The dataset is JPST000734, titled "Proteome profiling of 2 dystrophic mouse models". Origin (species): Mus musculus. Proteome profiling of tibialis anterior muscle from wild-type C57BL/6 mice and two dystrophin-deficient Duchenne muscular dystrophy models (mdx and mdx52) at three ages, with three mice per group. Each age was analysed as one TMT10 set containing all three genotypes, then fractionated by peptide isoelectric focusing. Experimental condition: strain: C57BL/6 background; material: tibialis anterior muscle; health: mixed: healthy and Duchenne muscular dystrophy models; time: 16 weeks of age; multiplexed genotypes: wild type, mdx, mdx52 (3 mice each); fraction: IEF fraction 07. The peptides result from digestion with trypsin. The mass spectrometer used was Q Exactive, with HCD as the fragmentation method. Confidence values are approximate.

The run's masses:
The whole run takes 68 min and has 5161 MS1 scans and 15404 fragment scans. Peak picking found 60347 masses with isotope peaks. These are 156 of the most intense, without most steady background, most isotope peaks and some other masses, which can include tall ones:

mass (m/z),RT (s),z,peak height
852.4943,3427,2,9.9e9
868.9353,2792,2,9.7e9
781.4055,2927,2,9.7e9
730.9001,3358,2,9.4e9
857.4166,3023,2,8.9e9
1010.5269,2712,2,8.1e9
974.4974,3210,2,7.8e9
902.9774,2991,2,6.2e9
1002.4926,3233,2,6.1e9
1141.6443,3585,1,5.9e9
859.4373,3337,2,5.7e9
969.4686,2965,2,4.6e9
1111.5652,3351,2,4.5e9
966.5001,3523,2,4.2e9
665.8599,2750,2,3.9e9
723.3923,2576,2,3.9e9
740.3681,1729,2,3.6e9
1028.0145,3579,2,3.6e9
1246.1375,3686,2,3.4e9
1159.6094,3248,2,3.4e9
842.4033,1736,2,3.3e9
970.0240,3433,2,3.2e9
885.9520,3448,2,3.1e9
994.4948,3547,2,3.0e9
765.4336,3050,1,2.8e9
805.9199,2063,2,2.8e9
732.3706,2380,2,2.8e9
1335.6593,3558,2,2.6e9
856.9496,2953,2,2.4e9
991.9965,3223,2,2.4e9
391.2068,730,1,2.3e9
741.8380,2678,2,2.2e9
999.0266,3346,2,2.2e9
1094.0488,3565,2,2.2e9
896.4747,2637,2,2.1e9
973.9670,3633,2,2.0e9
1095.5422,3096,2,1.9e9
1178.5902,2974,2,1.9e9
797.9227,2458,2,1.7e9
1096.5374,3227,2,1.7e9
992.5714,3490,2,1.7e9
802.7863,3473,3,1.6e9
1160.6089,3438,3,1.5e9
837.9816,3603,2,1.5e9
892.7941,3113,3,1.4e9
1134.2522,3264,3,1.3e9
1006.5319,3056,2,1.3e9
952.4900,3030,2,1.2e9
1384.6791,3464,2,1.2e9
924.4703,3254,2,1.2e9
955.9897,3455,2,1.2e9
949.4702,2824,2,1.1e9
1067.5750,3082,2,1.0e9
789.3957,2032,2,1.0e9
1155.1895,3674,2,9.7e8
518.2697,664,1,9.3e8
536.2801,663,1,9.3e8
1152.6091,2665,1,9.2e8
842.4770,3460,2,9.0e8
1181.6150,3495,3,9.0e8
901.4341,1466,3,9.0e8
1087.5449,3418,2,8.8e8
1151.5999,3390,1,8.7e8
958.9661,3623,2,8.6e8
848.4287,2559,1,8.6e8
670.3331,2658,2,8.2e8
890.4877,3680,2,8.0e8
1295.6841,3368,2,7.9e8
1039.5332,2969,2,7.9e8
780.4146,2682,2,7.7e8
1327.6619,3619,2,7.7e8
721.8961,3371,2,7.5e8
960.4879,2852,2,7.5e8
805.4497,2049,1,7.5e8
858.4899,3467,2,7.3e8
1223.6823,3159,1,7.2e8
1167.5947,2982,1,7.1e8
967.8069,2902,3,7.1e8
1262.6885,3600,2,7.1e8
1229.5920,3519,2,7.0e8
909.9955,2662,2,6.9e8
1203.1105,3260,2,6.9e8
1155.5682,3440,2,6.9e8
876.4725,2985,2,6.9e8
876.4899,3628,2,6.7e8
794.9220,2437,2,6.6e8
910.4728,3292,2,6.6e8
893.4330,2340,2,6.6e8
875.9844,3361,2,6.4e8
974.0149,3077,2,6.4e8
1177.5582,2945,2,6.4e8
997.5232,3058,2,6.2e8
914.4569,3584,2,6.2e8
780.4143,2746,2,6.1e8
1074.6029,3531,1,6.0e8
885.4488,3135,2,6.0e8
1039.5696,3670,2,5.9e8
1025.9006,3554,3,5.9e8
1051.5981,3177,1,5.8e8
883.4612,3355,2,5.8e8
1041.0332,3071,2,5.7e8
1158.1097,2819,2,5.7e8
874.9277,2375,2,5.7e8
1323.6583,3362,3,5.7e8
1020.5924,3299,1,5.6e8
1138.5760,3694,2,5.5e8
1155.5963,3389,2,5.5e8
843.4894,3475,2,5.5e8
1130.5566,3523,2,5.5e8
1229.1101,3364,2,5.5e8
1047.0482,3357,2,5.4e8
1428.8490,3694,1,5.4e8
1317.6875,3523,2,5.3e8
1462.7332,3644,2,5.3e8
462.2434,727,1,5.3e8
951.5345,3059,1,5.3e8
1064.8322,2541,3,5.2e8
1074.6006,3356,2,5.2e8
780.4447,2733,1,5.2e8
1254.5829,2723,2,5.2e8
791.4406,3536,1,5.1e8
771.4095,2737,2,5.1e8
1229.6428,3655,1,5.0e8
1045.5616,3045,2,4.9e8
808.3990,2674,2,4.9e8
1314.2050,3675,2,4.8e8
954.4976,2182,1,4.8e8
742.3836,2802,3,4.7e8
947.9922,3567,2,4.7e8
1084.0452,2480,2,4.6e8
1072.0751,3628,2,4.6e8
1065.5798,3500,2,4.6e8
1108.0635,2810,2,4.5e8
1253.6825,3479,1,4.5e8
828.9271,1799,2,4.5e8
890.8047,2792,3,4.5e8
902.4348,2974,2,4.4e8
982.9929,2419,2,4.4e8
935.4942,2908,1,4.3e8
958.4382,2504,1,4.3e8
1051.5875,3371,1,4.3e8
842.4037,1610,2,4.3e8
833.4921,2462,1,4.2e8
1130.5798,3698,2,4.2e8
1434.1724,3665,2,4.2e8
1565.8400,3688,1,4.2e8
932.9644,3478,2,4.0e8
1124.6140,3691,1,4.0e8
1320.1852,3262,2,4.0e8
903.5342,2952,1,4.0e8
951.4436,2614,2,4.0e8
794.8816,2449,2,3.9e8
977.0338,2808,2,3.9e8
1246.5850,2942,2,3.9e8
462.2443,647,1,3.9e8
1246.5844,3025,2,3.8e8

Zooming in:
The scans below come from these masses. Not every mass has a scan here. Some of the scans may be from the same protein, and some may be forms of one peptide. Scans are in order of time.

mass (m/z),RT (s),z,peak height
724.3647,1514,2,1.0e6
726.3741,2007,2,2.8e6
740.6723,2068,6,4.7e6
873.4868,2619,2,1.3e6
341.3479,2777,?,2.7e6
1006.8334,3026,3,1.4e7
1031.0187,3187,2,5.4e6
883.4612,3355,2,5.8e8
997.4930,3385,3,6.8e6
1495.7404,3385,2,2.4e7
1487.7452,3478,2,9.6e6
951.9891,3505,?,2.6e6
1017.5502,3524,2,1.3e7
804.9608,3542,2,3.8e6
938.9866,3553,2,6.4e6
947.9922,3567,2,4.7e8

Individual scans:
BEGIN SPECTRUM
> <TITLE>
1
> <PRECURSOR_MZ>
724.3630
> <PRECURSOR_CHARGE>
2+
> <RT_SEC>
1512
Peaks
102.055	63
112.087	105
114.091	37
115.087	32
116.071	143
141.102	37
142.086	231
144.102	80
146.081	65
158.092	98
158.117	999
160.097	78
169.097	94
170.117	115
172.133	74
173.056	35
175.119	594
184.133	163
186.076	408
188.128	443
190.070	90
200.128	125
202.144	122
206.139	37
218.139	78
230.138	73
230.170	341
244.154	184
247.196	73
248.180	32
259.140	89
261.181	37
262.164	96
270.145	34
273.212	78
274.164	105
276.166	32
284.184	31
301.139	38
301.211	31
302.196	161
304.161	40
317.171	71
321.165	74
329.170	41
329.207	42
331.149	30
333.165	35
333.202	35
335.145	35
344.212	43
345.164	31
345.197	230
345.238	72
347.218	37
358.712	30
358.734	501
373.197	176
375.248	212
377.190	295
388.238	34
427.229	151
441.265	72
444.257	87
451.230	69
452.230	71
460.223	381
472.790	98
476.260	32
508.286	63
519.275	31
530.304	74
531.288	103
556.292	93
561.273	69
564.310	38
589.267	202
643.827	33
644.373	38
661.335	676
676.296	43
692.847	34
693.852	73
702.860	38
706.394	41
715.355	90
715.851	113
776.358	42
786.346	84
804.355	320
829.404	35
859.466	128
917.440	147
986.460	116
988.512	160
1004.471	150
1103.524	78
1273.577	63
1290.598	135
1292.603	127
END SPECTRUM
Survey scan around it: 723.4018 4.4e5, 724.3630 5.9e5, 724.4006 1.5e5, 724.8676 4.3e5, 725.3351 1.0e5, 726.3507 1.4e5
Identified fragments:
175.119  y1
276.166  y2
444.257  y4
531.288  y5
644.373  y6
859.466  y8
988.512  y9
1103.524  y10
345.197  b1
460.223  b2
589.267  b3
676.296  b4
804.355  b5
917.440  b6
1004.471  b7
158.092  y1-NH3
259.140  y2-NH3
427.229  y4-NH3
786.346  b5-H2O
986.460  b7-H2O
561.273  a3
776.358  a5
715.355  prec-H2O 2+
715.851  prec-NH3 2+
270.145  internal-PAT
102.055  E immonium
112.087  R-NH3 immonium
230.170  whole tag
Assignment: (+229.16)-N(+0.98)DESQLSPATR (confidence 99%)
From: Plectin (Plec, Q9QXS1)

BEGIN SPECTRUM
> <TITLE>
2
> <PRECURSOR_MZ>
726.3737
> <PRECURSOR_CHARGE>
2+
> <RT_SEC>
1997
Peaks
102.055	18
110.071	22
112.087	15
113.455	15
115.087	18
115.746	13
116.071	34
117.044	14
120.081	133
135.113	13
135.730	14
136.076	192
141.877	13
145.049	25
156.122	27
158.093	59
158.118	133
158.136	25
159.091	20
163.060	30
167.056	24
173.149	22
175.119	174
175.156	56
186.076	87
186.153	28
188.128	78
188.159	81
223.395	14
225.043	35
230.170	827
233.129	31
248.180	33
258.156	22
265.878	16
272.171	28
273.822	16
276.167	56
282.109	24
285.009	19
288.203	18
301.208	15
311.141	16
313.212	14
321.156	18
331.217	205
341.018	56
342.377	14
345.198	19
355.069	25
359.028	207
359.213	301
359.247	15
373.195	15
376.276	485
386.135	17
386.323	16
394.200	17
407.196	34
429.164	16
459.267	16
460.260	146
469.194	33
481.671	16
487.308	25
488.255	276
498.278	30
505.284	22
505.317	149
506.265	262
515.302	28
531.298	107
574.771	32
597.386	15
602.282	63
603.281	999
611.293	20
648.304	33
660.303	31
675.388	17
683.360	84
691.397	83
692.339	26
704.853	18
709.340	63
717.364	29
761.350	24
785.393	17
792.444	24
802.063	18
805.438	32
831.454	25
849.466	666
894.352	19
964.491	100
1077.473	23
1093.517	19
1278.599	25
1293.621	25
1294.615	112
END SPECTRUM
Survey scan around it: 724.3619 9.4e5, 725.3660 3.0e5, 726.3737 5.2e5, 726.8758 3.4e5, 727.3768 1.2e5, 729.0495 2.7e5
Identified fragments:
376.276  y1
505.317  y2
691.397  y3
792.444  y4
849.466  y5
964.491  y6
359.213  b1
488.255  b2
603.281  b3
660.303  b4
761.350  b5
359.247  y1-NH3
487.308  y2-H2O
831.454  y5-H2O
331.217  a1
460.260  a2
717.364  prec-H2O 2+
102.055  E immonium
159.091  W immonium
230.170  whole tag
Assignment: (+229.16)-EEN(+0.98)GTWEK(+229.16) (confidence 99%)
From: Protein SEC13 homolog (Sec13, Q9D1M0)

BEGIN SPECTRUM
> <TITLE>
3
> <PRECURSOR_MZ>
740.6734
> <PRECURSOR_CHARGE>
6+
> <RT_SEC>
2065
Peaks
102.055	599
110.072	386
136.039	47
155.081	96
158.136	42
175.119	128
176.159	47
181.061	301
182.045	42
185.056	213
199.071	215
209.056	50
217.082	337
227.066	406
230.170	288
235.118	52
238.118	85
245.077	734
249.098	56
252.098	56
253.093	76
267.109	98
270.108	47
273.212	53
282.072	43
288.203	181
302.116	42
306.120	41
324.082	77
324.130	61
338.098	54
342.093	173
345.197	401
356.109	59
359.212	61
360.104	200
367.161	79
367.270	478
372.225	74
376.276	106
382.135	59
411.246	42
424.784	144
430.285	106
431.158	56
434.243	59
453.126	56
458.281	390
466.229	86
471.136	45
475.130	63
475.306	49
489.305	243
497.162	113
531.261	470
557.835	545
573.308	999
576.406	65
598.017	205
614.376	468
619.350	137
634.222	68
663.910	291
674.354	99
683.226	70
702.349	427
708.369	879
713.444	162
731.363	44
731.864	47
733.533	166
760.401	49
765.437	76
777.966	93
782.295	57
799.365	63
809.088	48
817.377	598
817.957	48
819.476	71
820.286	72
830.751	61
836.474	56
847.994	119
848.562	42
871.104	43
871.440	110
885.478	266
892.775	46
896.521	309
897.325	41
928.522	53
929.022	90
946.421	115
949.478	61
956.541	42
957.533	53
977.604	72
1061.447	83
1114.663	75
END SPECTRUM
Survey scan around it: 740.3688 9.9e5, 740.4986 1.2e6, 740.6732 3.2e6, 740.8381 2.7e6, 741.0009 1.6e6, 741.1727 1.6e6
Identified fragments:
376.276  y1
733.533  y2
367.270  y2 2+
848.562  y3
424.784  y3 2+
977.604  y4
489.305  y4 2+
1114.663  y5
557.835  y5 2+
372.225  y5 3+
614.376  y6 2+
663.910  y7 2+
713.444  y8 2+
777.966  y9 2+
928.522  y12 2+
619.350  y12 3+
345.197  b1
458.281  b2
573.308  b3
702.349  b4
817.377  b5
946.421  b6
1061.447  b7
799.365  b5-H2O
430.285  a2
674.354  a4
217.082  internal-DE-CO
227.066  internal-DE-H2O
245.077  internal-DE
249.098  internal-EH-H2O
253.093  internal-DH
267.109  internal-EH
302.116  internal-P(+15.99)GM
306.120  internal-GEH-H2O
324.130  internal-GEH
342.093  internal-DED-H2O
360.104  internal-DED
382.135  internal-HED
431.158  internal-P(+15.99)GME
475.130  internal-DEDD
497.162  internal-HEDD
102.055  E immonium
110.072  H immonium
230.170  whole tag
929.022  y12 2+ isotope
Assignment: (+229.16)-DLDEDEDEDEDDVGEHEDDHP(+15.99)GMEVVLHEDK(+229.16)K(+229.16) as its M+1 isotope (confidence 75%); or (+229.16)-DLDEDEDEDEDDVGEHEDDHPGM(+15.99)EVVLHEDK(+229.16)K(+229.16) as its M+1 isotope (confidence 25%)
These differ only in where the modification sits.
From: 116 kDa U5 small nuclear ribonucleoprotein component (Eftud2, O08810)

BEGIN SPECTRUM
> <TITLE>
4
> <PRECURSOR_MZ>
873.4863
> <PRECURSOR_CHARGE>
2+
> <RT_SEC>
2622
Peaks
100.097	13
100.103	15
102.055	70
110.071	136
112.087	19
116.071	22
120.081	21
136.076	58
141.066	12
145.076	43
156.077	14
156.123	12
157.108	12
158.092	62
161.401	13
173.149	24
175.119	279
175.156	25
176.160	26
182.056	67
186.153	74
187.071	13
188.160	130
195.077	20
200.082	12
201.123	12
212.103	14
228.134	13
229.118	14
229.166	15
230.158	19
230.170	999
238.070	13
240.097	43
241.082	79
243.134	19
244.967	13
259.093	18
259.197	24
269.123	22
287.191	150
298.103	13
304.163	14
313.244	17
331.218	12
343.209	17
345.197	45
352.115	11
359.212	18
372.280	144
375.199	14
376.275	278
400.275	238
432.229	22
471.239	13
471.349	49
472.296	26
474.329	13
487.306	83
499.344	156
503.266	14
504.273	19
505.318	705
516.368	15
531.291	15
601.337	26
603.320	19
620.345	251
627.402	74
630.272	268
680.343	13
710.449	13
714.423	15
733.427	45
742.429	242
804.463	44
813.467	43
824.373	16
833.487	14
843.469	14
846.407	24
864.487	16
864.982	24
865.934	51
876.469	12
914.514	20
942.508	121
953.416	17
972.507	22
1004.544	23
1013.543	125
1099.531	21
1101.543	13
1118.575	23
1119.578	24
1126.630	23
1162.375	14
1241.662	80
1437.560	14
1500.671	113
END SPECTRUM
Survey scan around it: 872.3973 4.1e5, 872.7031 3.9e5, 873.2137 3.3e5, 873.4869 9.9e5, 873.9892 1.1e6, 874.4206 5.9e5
Identified fragments:
376.275  y1
505.318  y2
620.345  y3
733.427  y4
804.463  y5
1004.544  y7
1119.578  y8
287.191  b1
400.275  b2
499.344  b3
627.402  b4
742.429  b5
813.467  b6
942.508  b7
1013.543  b8
1126.630  b9
1241.662  b10
487.306  y2-H2O
603.320  y3-NH3
259.197  a1
372.280  a2
471.349  a3
914.514  a7
864.487  prec-H2O 2+
864.982  prec-NH3 2+
187.071  internal-DA
201.123  internal-IN(+0.98)-CO
228.134  internal-VQ
229.118  internal-IN(+0.98)
102.055  E immonium
230.170  whole tag
Assignment: (+229.16)-GLVQDAEAIN(+0.98)EK(+229.16) (confidence 99%)
From: Laminin subunit alpha-2 (Lama2, Q60675)

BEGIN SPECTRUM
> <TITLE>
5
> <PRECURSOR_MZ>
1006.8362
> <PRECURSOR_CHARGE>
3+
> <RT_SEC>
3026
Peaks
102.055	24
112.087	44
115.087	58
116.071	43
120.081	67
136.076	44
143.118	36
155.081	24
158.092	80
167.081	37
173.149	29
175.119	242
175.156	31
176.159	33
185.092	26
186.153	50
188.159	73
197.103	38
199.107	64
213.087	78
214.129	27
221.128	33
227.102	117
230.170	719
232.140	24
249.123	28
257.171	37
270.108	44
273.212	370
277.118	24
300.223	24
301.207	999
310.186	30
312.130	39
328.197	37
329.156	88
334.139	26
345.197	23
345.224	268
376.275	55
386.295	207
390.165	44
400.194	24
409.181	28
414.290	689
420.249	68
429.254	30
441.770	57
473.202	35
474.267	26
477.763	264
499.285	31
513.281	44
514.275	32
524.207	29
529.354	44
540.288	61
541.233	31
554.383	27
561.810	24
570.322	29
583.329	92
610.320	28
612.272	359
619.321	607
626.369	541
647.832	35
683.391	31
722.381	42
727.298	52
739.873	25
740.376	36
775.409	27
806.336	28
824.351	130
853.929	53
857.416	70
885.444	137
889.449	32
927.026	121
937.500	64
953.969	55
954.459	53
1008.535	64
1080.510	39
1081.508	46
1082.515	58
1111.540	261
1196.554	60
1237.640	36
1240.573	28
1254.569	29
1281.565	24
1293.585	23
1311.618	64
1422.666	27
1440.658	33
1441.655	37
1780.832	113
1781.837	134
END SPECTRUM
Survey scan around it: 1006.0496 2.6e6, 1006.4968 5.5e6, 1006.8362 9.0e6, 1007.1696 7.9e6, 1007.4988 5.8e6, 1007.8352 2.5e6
Identified fragments:
175.119  y1
345.224  y3
474.267  y4
722.381  y6
885.444  y7
1111.540  y9
1240.573  y10
1311.618  y11
1440.658  y12
1780.832  y16
1196.554  y22 2+
301.207  b1
414.290  b2
626.369  b4
683.391  b5
420.249  b6 2+
477.763  b7 2+
513.281  b8 2+
561.810  b9 2+
1237.640  b10
619.321  b10 2+
647.832  b11 2+
739.873  b13 2+
853.929  b15 2+
889.449  b16 2+
953.969  b17 2+
158.092  y1-NH3
328.197  y3-NH3
937.500  b7-NH3
1008.535  b8-NH3
610.320  b10-H2O 2+
273.212  a1
386.295  a2
155.081  internal-GP
167.081  internal-PS-H2O
185.092  internal-PS
199.107  internal-EP-CO
213.087  internal-PN(+0.98)
214.129  internal-GR
221.128  internal-TF-CO
227.102  internal-EP
249.123  internal-TF
270.108  internal-PN(+0.98)G
277.118  internal-FE
329.156  internal-N(+0.98)GR
334.139  internal-FEG
390.165  internal-PEY
400.194  internal-GRDA
541.233  internal-PN(+0.98)GRD
612.272  internal-PN(+0.98)GRDA
102.055  E immonium
112.087  R-NH3 immonium
120.081  F immonium
136.076  Y immonium
230.170  whole tag
740.376  b13 2+ isotope
1441.655  y12 isotope
1781.837  y16 isotope
Assignment: (+229.16)-ALPN(+0.98)GRDAPDGPSVEAEPEYTFEGLR as its M+1 isotope (confidence 90%)
From: Plectin (Plec, Q9QXS1)

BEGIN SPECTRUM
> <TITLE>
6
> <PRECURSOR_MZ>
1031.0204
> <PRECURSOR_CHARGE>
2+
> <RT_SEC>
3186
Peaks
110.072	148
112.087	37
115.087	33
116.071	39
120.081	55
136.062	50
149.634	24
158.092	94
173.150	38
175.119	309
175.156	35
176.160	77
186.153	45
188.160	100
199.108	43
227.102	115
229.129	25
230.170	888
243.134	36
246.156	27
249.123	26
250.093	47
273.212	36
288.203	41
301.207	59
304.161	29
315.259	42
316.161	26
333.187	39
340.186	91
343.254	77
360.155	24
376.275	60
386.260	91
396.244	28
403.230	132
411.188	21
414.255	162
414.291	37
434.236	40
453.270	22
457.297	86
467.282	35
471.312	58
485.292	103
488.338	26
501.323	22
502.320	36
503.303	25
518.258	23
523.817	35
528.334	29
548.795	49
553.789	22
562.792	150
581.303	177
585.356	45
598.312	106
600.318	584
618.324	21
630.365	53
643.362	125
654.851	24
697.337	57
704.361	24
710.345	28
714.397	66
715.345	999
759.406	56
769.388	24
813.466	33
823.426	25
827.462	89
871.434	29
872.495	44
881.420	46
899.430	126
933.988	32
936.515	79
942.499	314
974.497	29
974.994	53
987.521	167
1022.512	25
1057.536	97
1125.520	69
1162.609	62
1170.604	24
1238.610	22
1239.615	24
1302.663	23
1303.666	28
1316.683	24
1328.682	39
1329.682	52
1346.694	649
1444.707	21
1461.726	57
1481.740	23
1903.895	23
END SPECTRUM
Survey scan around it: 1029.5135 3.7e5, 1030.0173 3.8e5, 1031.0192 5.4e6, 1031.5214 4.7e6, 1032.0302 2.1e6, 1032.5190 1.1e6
Identified fragments:
175.119  y1
246.156  y2
333.187  y3
434.236  y4
581.303  y5
710.345  y6
823.426  y7
936.515  y8
1162.609  y10
1346.694  y12
1461.726  y13
414.255  b2
485.292  b3
600.318  b4
715.345  b5
899.430  b7
1125.520  b9
1238.610  b10
158.092  y1-NH3
229.129  y2-NH3
316.161  y3-NH3
1328.682  y12-H2O
1444.707  y13-NH3
396.244  b2-H2O
467.282  b3-H2O
697.337  b5-H2O
881.420  b7-H2O
386.260  a2
457.297  a3
871.434  a7
1022.512  prec-NH3 2+
199.108  internal-PE-CO
227.102  internal-PE
243.134  internal-EL
249.123  internal-FT
340.186  internal-PEL
411.188  internal-PSPE
453.270  internal-PELL
112.087  R-NH3 immonium
120.081  F immonium
230.170  whole tag
1239.615  b10 isotope
1329.682  y12-H2O isotope
Assignment: (+229.16)-PSADDPSPELLEFTSAR (confidence 99%)
From: Laminin subunit alpha-2 (Lama2, Q60675)

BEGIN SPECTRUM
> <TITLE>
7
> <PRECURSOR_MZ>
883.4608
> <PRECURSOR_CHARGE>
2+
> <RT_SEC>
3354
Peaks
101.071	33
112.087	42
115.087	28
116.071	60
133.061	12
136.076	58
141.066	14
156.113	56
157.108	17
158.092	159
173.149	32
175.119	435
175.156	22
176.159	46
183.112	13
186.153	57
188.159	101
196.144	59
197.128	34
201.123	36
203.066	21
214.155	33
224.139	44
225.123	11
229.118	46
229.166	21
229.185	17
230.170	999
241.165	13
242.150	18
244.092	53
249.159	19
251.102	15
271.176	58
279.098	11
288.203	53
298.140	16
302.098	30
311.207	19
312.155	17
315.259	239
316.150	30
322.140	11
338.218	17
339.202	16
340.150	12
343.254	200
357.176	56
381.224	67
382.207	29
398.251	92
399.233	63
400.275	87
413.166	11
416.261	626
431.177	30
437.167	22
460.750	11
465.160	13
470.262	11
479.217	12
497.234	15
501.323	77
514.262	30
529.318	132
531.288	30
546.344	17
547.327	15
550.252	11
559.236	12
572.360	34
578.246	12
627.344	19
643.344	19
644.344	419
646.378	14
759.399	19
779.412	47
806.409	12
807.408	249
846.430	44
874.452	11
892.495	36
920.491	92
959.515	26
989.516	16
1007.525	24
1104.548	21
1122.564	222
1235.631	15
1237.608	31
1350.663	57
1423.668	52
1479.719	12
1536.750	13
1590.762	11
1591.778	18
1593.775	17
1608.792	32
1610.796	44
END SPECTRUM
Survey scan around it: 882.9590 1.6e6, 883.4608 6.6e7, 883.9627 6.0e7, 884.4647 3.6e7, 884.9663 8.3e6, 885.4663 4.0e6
Identified fragments:
175.119  y1
288.203  y2
416.261  y3
531.288  y4
759.399  y6
846.430  y7
959.515  y8
1237.608  y10
1423.668  y12
343.254  b1
400.275  b2
529.318  b3
644.344  b4
807.408  b5
920.491  b6
1007.525  b7
1235.631  b9
1350.663  b10
157.108  y1-H2O
158.092  y1-NH3
271.176  y2-NH3
398.251  y3-H2O
399.233  y3-NH3
514.262  y4-NH3
627.344  y5-NH3
989.516  b7-H2O
1104.548  b8-H2O
315.259  a1
501.323  a3
779.412  a5
892.495  a6
874.452  prec-H2O 2+
183.112  internal-IS-H2O
201.123  internal-IS
203.066  internal-SD
214.155  internal-QL-CO
229.118  internal-DL
242.150  internal-QL
244.092  internal-DQ
251.102  internal-DY-CO
279.098  internal-DY
298.140  internal-ISD-H2O
302.098  internal-GED
316.150  internal-ISD
357.176  internal-LDQ
431.177  internal-SDLD
465.160  internal-GEDY
470.262  internal-LDQL
101.071  Q immonium
112.087  R-NH3 immonium
136.076  Y immonium
230.170  whole tag
Assignment: (+229.16)-IGEDYISDLDQLR (confidence 99%)
From: Glycogen phosphorylase, muscle form (Pygm, Q9WUB3)

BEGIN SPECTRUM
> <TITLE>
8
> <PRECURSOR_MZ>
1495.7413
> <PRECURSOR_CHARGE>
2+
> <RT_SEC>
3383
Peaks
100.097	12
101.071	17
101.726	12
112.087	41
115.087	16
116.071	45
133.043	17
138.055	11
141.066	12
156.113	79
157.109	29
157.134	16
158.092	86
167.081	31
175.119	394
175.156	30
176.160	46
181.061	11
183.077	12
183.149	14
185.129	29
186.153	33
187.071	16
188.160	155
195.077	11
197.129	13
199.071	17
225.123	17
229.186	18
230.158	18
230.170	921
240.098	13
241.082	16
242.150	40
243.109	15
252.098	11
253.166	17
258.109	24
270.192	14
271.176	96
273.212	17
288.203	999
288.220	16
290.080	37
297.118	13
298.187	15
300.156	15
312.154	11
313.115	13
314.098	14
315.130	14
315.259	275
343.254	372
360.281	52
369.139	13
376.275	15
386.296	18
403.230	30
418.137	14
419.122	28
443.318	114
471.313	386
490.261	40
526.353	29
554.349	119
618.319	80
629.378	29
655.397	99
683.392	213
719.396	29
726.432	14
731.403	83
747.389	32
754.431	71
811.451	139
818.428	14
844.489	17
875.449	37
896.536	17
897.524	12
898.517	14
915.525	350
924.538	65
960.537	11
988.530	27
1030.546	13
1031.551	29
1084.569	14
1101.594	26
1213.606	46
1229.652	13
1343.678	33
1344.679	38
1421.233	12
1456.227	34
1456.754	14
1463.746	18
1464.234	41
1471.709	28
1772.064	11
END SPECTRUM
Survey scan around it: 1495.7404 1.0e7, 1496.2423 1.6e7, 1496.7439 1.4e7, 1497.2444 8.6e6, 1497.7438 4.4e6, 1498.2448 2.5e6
Identified fragments:
175.119  y1
288.203  y2
403.230  y3
490.261  y4
618.319  y5
731.403  y6
844.489  y7
915.525  y8
1030.546  y9
1101.594  y10
1229.652  y11
1343.678  y12
343.254  b1
471.313  b2
747.389  b4
818.428  b5
875.449  b6
988.530  b7
157.109  y1-H2O
158.092  y1-NH3
270.192  y2-H2O
271.176  y2-NH3
1084.569  y10-NH3
554.349  b3-CH4SO
683.392  b4-CH4SO
754.431  b5-CH4SO
811.451  b6-CH4SO
924.538  b7-CH4SO
1213.606  b9-CH4SO
315.259  a1
443.318  a2
719.396  a4
960.537  a7
1463.746  prec-CH4SO 2+
157.134  internal-AL-CO
185.129  internal-AL
187.071  internal-AD
240.098  internal-EQ-H2O
242.150  internal-QL
243.109  internal-NQ
258.109  internal-EQ
290.080  internal-C(+57.02)E
300.156  internal-DAL
315.130  internal-QAD
419.122  internal-C(+57.02)EE
101.071  Q immonium
112.087  R-NH3 immonium
133.043  C(cam) immonium
230.170  whole tag
1344.679  y12 isotope
Assignment: (+229.16)-LQM(+15.99)EAGLC(+57.02)EEQLNQADALLQSDIR (confidence 99%)
From: Plectin (Plec, Q9QXS1)

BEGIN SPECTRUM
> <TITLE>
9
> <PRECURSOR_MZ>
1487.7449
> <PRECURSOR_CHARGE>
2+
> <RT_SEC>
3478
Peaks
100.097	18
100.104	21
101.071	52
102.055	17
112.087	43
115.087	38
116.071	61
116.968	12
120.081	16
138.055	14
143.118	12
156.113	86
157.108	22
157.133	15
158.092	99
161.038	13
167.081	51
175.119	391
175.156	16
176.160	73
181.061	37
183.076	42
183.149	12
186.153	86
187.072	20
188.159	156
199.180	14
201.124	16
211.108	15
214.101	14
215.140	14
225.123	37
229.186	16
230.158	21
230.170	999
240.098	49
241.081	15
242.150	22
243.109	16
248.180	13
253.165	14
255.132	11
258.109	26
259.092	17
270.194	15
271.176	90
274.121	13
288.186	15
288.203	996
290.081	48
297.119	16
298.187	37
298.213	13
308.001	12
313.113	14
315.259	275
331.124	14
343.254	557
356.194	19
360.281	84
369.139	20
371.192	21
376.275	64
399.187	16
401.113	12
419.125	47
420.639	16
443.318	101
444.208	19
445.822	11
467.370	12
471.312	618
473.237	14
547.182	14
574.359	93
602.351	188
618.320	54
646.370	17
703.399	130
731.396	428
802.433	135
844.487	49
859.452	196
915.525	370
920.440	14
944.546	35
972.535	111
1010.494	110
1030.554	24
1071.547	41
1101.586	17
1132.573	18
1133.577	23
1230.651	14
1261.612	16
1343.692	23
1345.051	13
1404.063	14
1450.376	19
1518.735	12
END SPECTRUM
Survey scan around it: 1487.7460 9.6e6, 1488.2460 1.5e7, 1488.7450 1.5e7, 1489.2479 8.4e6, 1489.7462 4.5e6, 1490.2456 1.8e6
Compared with scan 8, the neutral mass is about 15.99 Da lighter. The peaks in common include that scan's y1, y2, y5, y7, y8, y9, y10 and y12. Moved by the same mass: that scan's b4 to 731.396, b5 to 802.433, b6 to 859.452, b7 to 972.535.
Identified fragments:
175.119  y1
288.203  y2
618.320  y5
844.487  y7
915.525  y8
1030.554  y9
1101.586  y10
1343.692  y12
343.254  b1
471.312  b2
602.351  b3
731.396  b4
802.433  b5
859.452  b6
972.535  b7
1132.573  b8
1261.612  b9
157.108  y1-H2O
158.092  y1-NH3
270.194  y2-H2O
271.176  y2-NH3
473.237  y4-NH3
315.259  a1
443.318  a2
574.359  a3
703.399  a4
944.546  a7
187.072  internal-AD
240.098  internal-EQ-H2O
241.081  internal-EE-H2O
242.150  internal-QL
243.109  internal-NQ
258.109  internal-EQ
259.092  internal-EE
274.121  internal-LC(+57.02)
290.081  internal-C(+57.02)E
298.213  internal-ALL
313.113  internal-QSD-H2O
331.124  internal-QSD
356.194  internal-QLN
371.192  internal-EQL
401.113  internal-C(+57.02)EE-H2O
419.125  internal-C(+57.02)EE
444.208  internal-LQSD
547.182  internal-C(+57.02)EEQ
101.071  Q immonium
102.055  E immonium
112.087  R-NH3 immonium
230.170  whole tag
1133.577  b8 isotope
Assignment: (+229.16)-LQMEAGLC(+57.02)EEQLNQADALLQSDIR (confidence 99%)
From: Plectin (Plec, Q9QXS1)

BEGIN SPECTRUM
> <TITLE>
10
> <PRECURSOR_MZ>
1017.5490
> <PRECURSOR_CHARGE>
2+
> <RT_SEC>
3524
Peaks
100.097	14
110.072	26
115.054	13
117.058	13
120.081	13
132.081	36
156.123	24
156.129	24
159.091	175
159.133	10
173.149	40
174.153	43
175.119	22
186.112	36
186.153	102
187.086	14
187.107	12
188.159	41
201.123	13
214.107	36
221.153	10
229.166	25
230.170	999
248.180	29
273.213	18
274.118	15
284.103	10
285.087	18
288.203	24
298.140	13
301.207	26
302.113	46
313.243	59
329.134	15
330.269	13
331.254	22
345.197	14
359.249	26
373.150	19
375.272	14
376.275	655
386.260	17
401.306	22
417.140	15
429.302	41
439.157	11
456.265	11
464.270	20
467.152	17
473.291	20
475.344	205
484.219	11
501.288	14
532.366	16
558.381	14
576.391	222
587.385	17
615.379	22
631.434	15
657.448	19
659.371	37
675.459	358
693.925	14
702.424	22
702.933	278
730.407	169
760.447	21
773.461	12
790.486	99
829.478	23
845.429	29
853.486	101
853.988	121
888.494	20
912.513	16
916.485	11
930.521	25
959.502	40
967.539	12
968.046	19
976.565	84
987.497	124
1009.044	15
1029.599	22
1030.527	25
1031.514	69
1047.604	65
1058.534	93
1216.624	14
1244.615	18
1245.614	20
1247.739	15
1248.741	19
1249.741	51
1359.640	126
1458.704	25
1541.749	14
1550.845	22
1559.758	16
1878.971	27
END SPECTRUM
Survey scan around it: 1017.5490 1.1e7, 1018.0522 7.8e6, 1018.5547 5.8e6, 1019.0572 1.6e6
Identified fragments:
376.275  y1
475.344  y2
576.391  y3
675.459  y4
790.486  y5
976.565  y6
1047.604  y7
987.497  b5
1058.534  b6
1244.615  b7
1359.640  b8
1458.704  b9
1559.758  b10
359.249  y1-NH3
558.381  y3-H2O
657.448  y4-H2O
773.461  y5-NH3
1029.599  y7-H2O
1541.749  b10-H2O
959.502  a5
1216.624  a7
1009.044  prec-NH3 2+
201.123  internal-VT
274.118  internal-DW-CO
302.113  internal-DW
373.150  internal-AWD
417.140  internal-DWD
159.091  W immonium
230.170  whole tag
1245.614  b7 isotope
Assignment: (+229.16)-LDWDK(+100.02)AWDVTVK(+229.16) (confidence 90%)
From: Glycogen phosphorylase, muscle form (Pygm, Q9WUB3)

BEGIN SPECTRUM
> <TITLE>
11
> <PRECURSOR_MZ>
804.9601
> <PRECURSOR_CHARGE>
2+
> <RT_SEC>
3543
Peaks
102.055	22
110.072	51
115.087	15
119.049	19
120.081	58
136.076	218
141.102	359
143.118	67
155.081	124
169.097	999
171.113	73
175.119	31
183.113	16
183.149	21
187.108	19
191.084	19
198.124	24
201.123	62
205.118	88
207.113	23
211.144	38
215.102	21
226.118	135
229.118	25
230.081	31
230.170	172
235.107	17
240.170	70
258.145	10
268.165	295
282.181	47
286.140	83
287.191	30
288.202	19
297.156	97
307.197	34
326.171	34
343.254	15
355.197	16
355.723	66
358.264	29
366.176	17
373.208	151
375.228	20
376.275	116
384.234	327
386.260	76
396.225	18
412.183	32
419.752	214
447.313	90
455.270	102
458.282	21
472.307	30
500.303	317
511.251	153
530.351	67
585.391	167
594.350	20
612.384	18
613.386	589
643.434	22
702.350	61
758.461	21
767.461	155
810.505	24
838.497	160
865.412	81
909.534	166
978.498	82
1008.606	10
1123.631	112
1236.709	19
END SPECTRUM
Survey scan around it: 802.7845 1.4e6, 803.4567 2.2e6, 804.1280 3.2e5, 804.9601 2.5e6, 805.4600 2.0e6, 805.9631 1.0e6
Identified fragments:
205.118  y2
373.208  y4
287.191  b1
386.260  b2
500.303  b3
613.386  b4
767.461  b6
838.497  b7
909.534  b8
1008.606  b9
1123.631  b10
1236.709  b11
187.108  y2-H2O
258.145  y3-H2O
355.197  y4-H2O
358.264  a2
472.307  a3
585.391  a4
810.505  a7
226.118  internal-PGA
268.165  internal-LPG
282.181  internal-LPA
286.140  internal-AVD
297.156  internal-PGAA
326.171  internal-DLP
396.225  internal-PGAAV
511.251  internal-PGAAVD
230.170  whole tag
Assignment: (+229.16)-GVNLPGAAVDLPAVS (confidence 99%)
From: Pyruvate kinase PKM (Pkm, P52480)

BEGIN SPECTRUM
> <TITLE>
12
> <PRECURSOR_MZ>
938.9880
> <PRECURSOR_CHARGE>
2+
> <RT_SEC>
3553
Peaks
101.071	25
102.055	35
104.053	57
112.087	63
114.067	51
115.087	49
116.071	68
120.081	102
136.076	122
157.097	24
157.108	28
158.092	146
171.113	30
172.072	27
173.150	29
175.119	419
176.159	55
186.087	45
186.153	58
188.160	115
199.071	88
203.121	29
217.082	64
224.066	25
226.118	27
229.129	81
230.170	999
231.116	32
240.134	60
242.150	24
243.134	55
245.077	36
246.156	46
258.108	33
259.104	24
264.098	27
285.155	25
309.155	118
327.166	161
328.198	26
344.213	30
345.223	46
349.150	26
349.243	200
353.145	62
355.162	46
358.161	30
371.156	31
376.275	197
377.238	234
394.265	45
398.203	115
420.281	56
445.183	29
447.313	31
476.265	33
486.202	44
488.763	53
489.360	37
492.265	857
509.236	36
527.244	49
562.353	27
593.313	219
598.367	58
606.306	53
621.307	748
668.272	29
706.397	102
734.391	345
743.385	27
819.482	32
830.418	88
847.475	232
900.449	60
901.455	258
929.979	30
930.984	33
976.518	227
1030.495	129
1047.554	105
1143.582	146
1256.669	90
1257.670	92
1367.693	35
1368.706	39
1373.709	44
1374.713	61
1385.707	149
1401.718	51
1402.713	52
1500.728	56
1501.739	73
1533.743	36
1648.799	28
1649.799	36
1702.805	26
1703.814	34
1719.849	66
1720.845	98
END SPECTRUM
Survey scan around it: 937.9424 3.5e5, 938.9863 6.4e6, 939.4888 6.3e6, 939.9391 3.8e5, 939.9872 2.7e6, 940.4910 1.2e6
Identified fragments:
175.119  y1
246.156  y2
345.223  y3
476.265  y4
743.385  y7
830.418  y8
901.455  y9
1030.495  y10
1143.582  y11
1256.669  y12
1385.707  y13
1500.728  y14
377.238  b1
492.265  b2
621.307  b3
734.391  b4
847.475  b5
976.518  b6
1047.554  b7
1401.718  b11
157.108  y1-H2O
158.092  y1-NH3
229.129  y2-NH3
328.198  y3-NH3
1367.693  y13-H2O
349.243  a1
593.313  a3
706.397  a4
819.482  a5
1373.709  a11
929.979  prec-H2O 2+
171.113  internal-GI
203.121  internal-MV-CO
217.082  internal-DE-CO
231.116  internal-MV
243.134  internal-EI
245.077  internal-DE
355.162  internal-SD(-18.01)GI
358.161  internal-DEI
102.055  E immonium
104.053  M immonium
112.087  R-NH3 immonium
120.081  F immonium
230.170  whole tag
1257.670  y12 isotope
1368.706  y13-H2O isotope
1374.713  a11 isotope
1402.713  b11 isotope
1501.739  y14 isotope
Assignment: (+229.16)-FDEILEASD(-18.01)GIMVAR (confidence 80%); or (+229.16)-FDEILEAS(-18.01)DGIMVAR (confidence 5%)
These differ only in where the modification sits.
From: Pyruvate kinase PKM (Pkm, P52480)

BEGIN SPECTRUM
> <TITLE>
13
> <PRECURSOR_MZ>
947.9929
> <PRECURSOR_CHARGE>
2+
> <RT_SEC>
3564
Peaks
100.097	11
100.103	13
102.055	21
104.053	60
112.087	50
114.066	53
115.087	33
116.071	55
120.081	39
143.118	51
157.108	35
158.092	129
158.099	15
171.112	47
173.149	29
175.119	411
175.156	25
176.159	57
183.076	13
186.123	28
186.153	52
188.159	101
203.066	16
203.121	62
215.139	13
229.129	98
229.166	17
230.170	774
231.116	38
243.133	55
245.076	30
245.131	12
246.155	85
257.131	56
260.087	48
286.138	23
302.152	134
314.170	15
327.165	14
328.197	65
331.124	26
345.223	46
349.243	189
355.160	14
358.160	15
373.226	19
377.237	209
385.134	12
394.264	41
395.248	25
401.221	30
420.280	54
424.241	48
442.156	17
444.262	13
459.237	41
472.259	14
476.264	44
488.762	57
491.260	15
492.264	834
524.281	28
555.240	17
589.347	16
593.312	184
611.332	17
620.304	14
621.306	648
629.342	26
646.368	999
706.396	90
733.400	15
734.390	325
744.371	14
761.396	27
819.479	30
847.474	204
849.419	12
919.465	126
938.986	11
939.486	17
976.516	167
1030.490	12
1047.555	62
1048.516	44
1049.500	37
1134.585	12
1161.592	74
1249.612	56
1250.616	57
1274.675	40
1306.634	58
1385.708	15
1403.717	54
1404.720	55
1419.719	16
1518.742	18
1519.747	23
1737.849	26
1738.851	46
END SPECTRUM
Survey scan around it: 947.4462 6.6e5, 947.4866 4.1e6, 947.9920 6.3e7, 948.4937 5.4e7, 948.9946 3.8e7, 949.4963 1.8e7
Identified fragments:
175.119  y1
246.155  y2
345.223  y3
476.264  y4
589.347  y5
646.368  y6
761.396  y7
919.465  y9
1048.516  y10
1161.592  y11
1274.675  y12
1403.717  y13
1518.742  y14
377.237  b1
492.264  b2
621.306  b3
734.390  b4
847.474  b5
976.516  b6
1047.555  b7
1134.585  b8
1249.612  b9
1306.634  b10
1419.719  b11
157.108  y1-H2O
158.092  y1-NH3
229.129  y2-NH3
328.197  y3-NH3
459.237  y4-NH3
629.342  y6-NH3
744.371  y7-NH3
1030.490  y10-H2O
1385.708  y13-H2O
349.243  a1
593.312  a3
706.396  a4
819.479  a5
938.986  prec-H2O 2+
143.118  internal-GI-CO
171.112  internal-GI
203.066  internal-SD
203.121  internal-MV-CO
215.139  internal-EI-CO
231.116  internal-MV
243.133  internal-EI
245.076  internal-DE
245.131  internal-IM
260.087  internal-SDG
286.138  internal-DGI
302.152  internal-GIM
314.170  internal-LEA
331.124  internal-ASDG
358.160  internal-DEI
401.221  internal-GIMV
102.055  E immonium
104.053  M immonium
112.087  R-NH3 immonium
120.081  F immonium
230.170  whole tag
939.486  prec-H2O 2+ isotope
1250.616  b9 isotope
1404.720  y13 isotope
1519.747  y14 isotope
Assignment: (+229.16)-FDEILEASDGIMVAR (confidence 99%)
From: Pyruvate kinase PKM (Pkm, P52480)

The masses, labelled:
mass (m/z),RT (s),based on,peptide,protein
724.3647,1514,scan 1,(+229.16)-N(+0.98)DESQLSPATR,Plec
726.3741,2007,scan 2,(+229.16)-EEN(+0.98)GTWEK(+229.16),Sec13
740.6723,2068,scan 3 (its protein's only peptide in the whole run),(+229.16)-DLDEDEDEDEDDVGEHEDDHP(+15.99)GMEVVLHEDK(+229.16)K(+229.16) as its M+1 isotope (site uncertain),Eftud2 (rests on one peptide)
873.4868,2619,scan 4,(+229.16)-GLVQDAEAIN(+0.98)EK(+229.16),Lama2
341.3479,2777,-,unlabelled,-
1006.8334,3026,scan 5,(+229.16)-ALPN(+0.98)GRDAPDGPSVEAEPEYTFEGLR as its M+1 isotope,Plec
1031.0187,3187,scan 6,(+229.16)-PSADDPSPELLEFTSAR,Lama2
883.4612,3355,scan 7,(+229.16)-IGEDYISDLDQLR,Pygm
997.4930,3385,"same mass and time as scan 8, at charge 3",(+229.16)-LQM(+15.99)EAGLC(+57.02)EEQLNQADALLQSDIR,Plec
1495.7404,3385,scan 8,(+229.16)-LQM(+15.99)EAGLC(+57.02)EEQLNQADALLQSDIR,Plec
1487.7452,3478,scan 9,(+229.16)-LQMEAGLC(+57.02)EEQLNQADALLQSDIR,Plec
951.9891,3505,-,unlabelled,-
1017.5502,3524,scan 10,(+229.16)-LDWDK(+100.02)AWDVTVK(+229.16),Pygm
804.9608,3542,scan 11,(+229.16)-GVNLPGAAVDLPAVS,Pkm
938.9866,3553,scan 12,(+229.16)-FDEILEASD(-18.01)GIMVAR (site uncertain),Pkm
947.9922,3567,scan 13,(+229.16)-FDEILEASDGIMVAR,Pkm

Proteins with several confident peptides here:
- Scans 1, 5, 8 and 9: 3 peptides of Plectin (Plec, Q9QXS1). These scans cover residues 549-572, 722-732 and 2769-2794 of its 4691 residues.
- Scans 4 and 6: 2 peptides of Laminin subunit alpha-2 (Lama2, Q60675). These scans cover residues 219-235 and 1680-1691 of its 3118 residues.
- Scans 7 and 10: 2 peptides of Glycogen phosphorylase, muscle form (Pygm, Q9WUB3). These scans cover residues 360-371 and 508-520 of its 842 residues.
- Scans 11, 12 and 13: 2 peptides of Pyruvate kinase PKM (Pkm, P52480). These scans cover residues 208-222 and 280-294 of its 531 residues.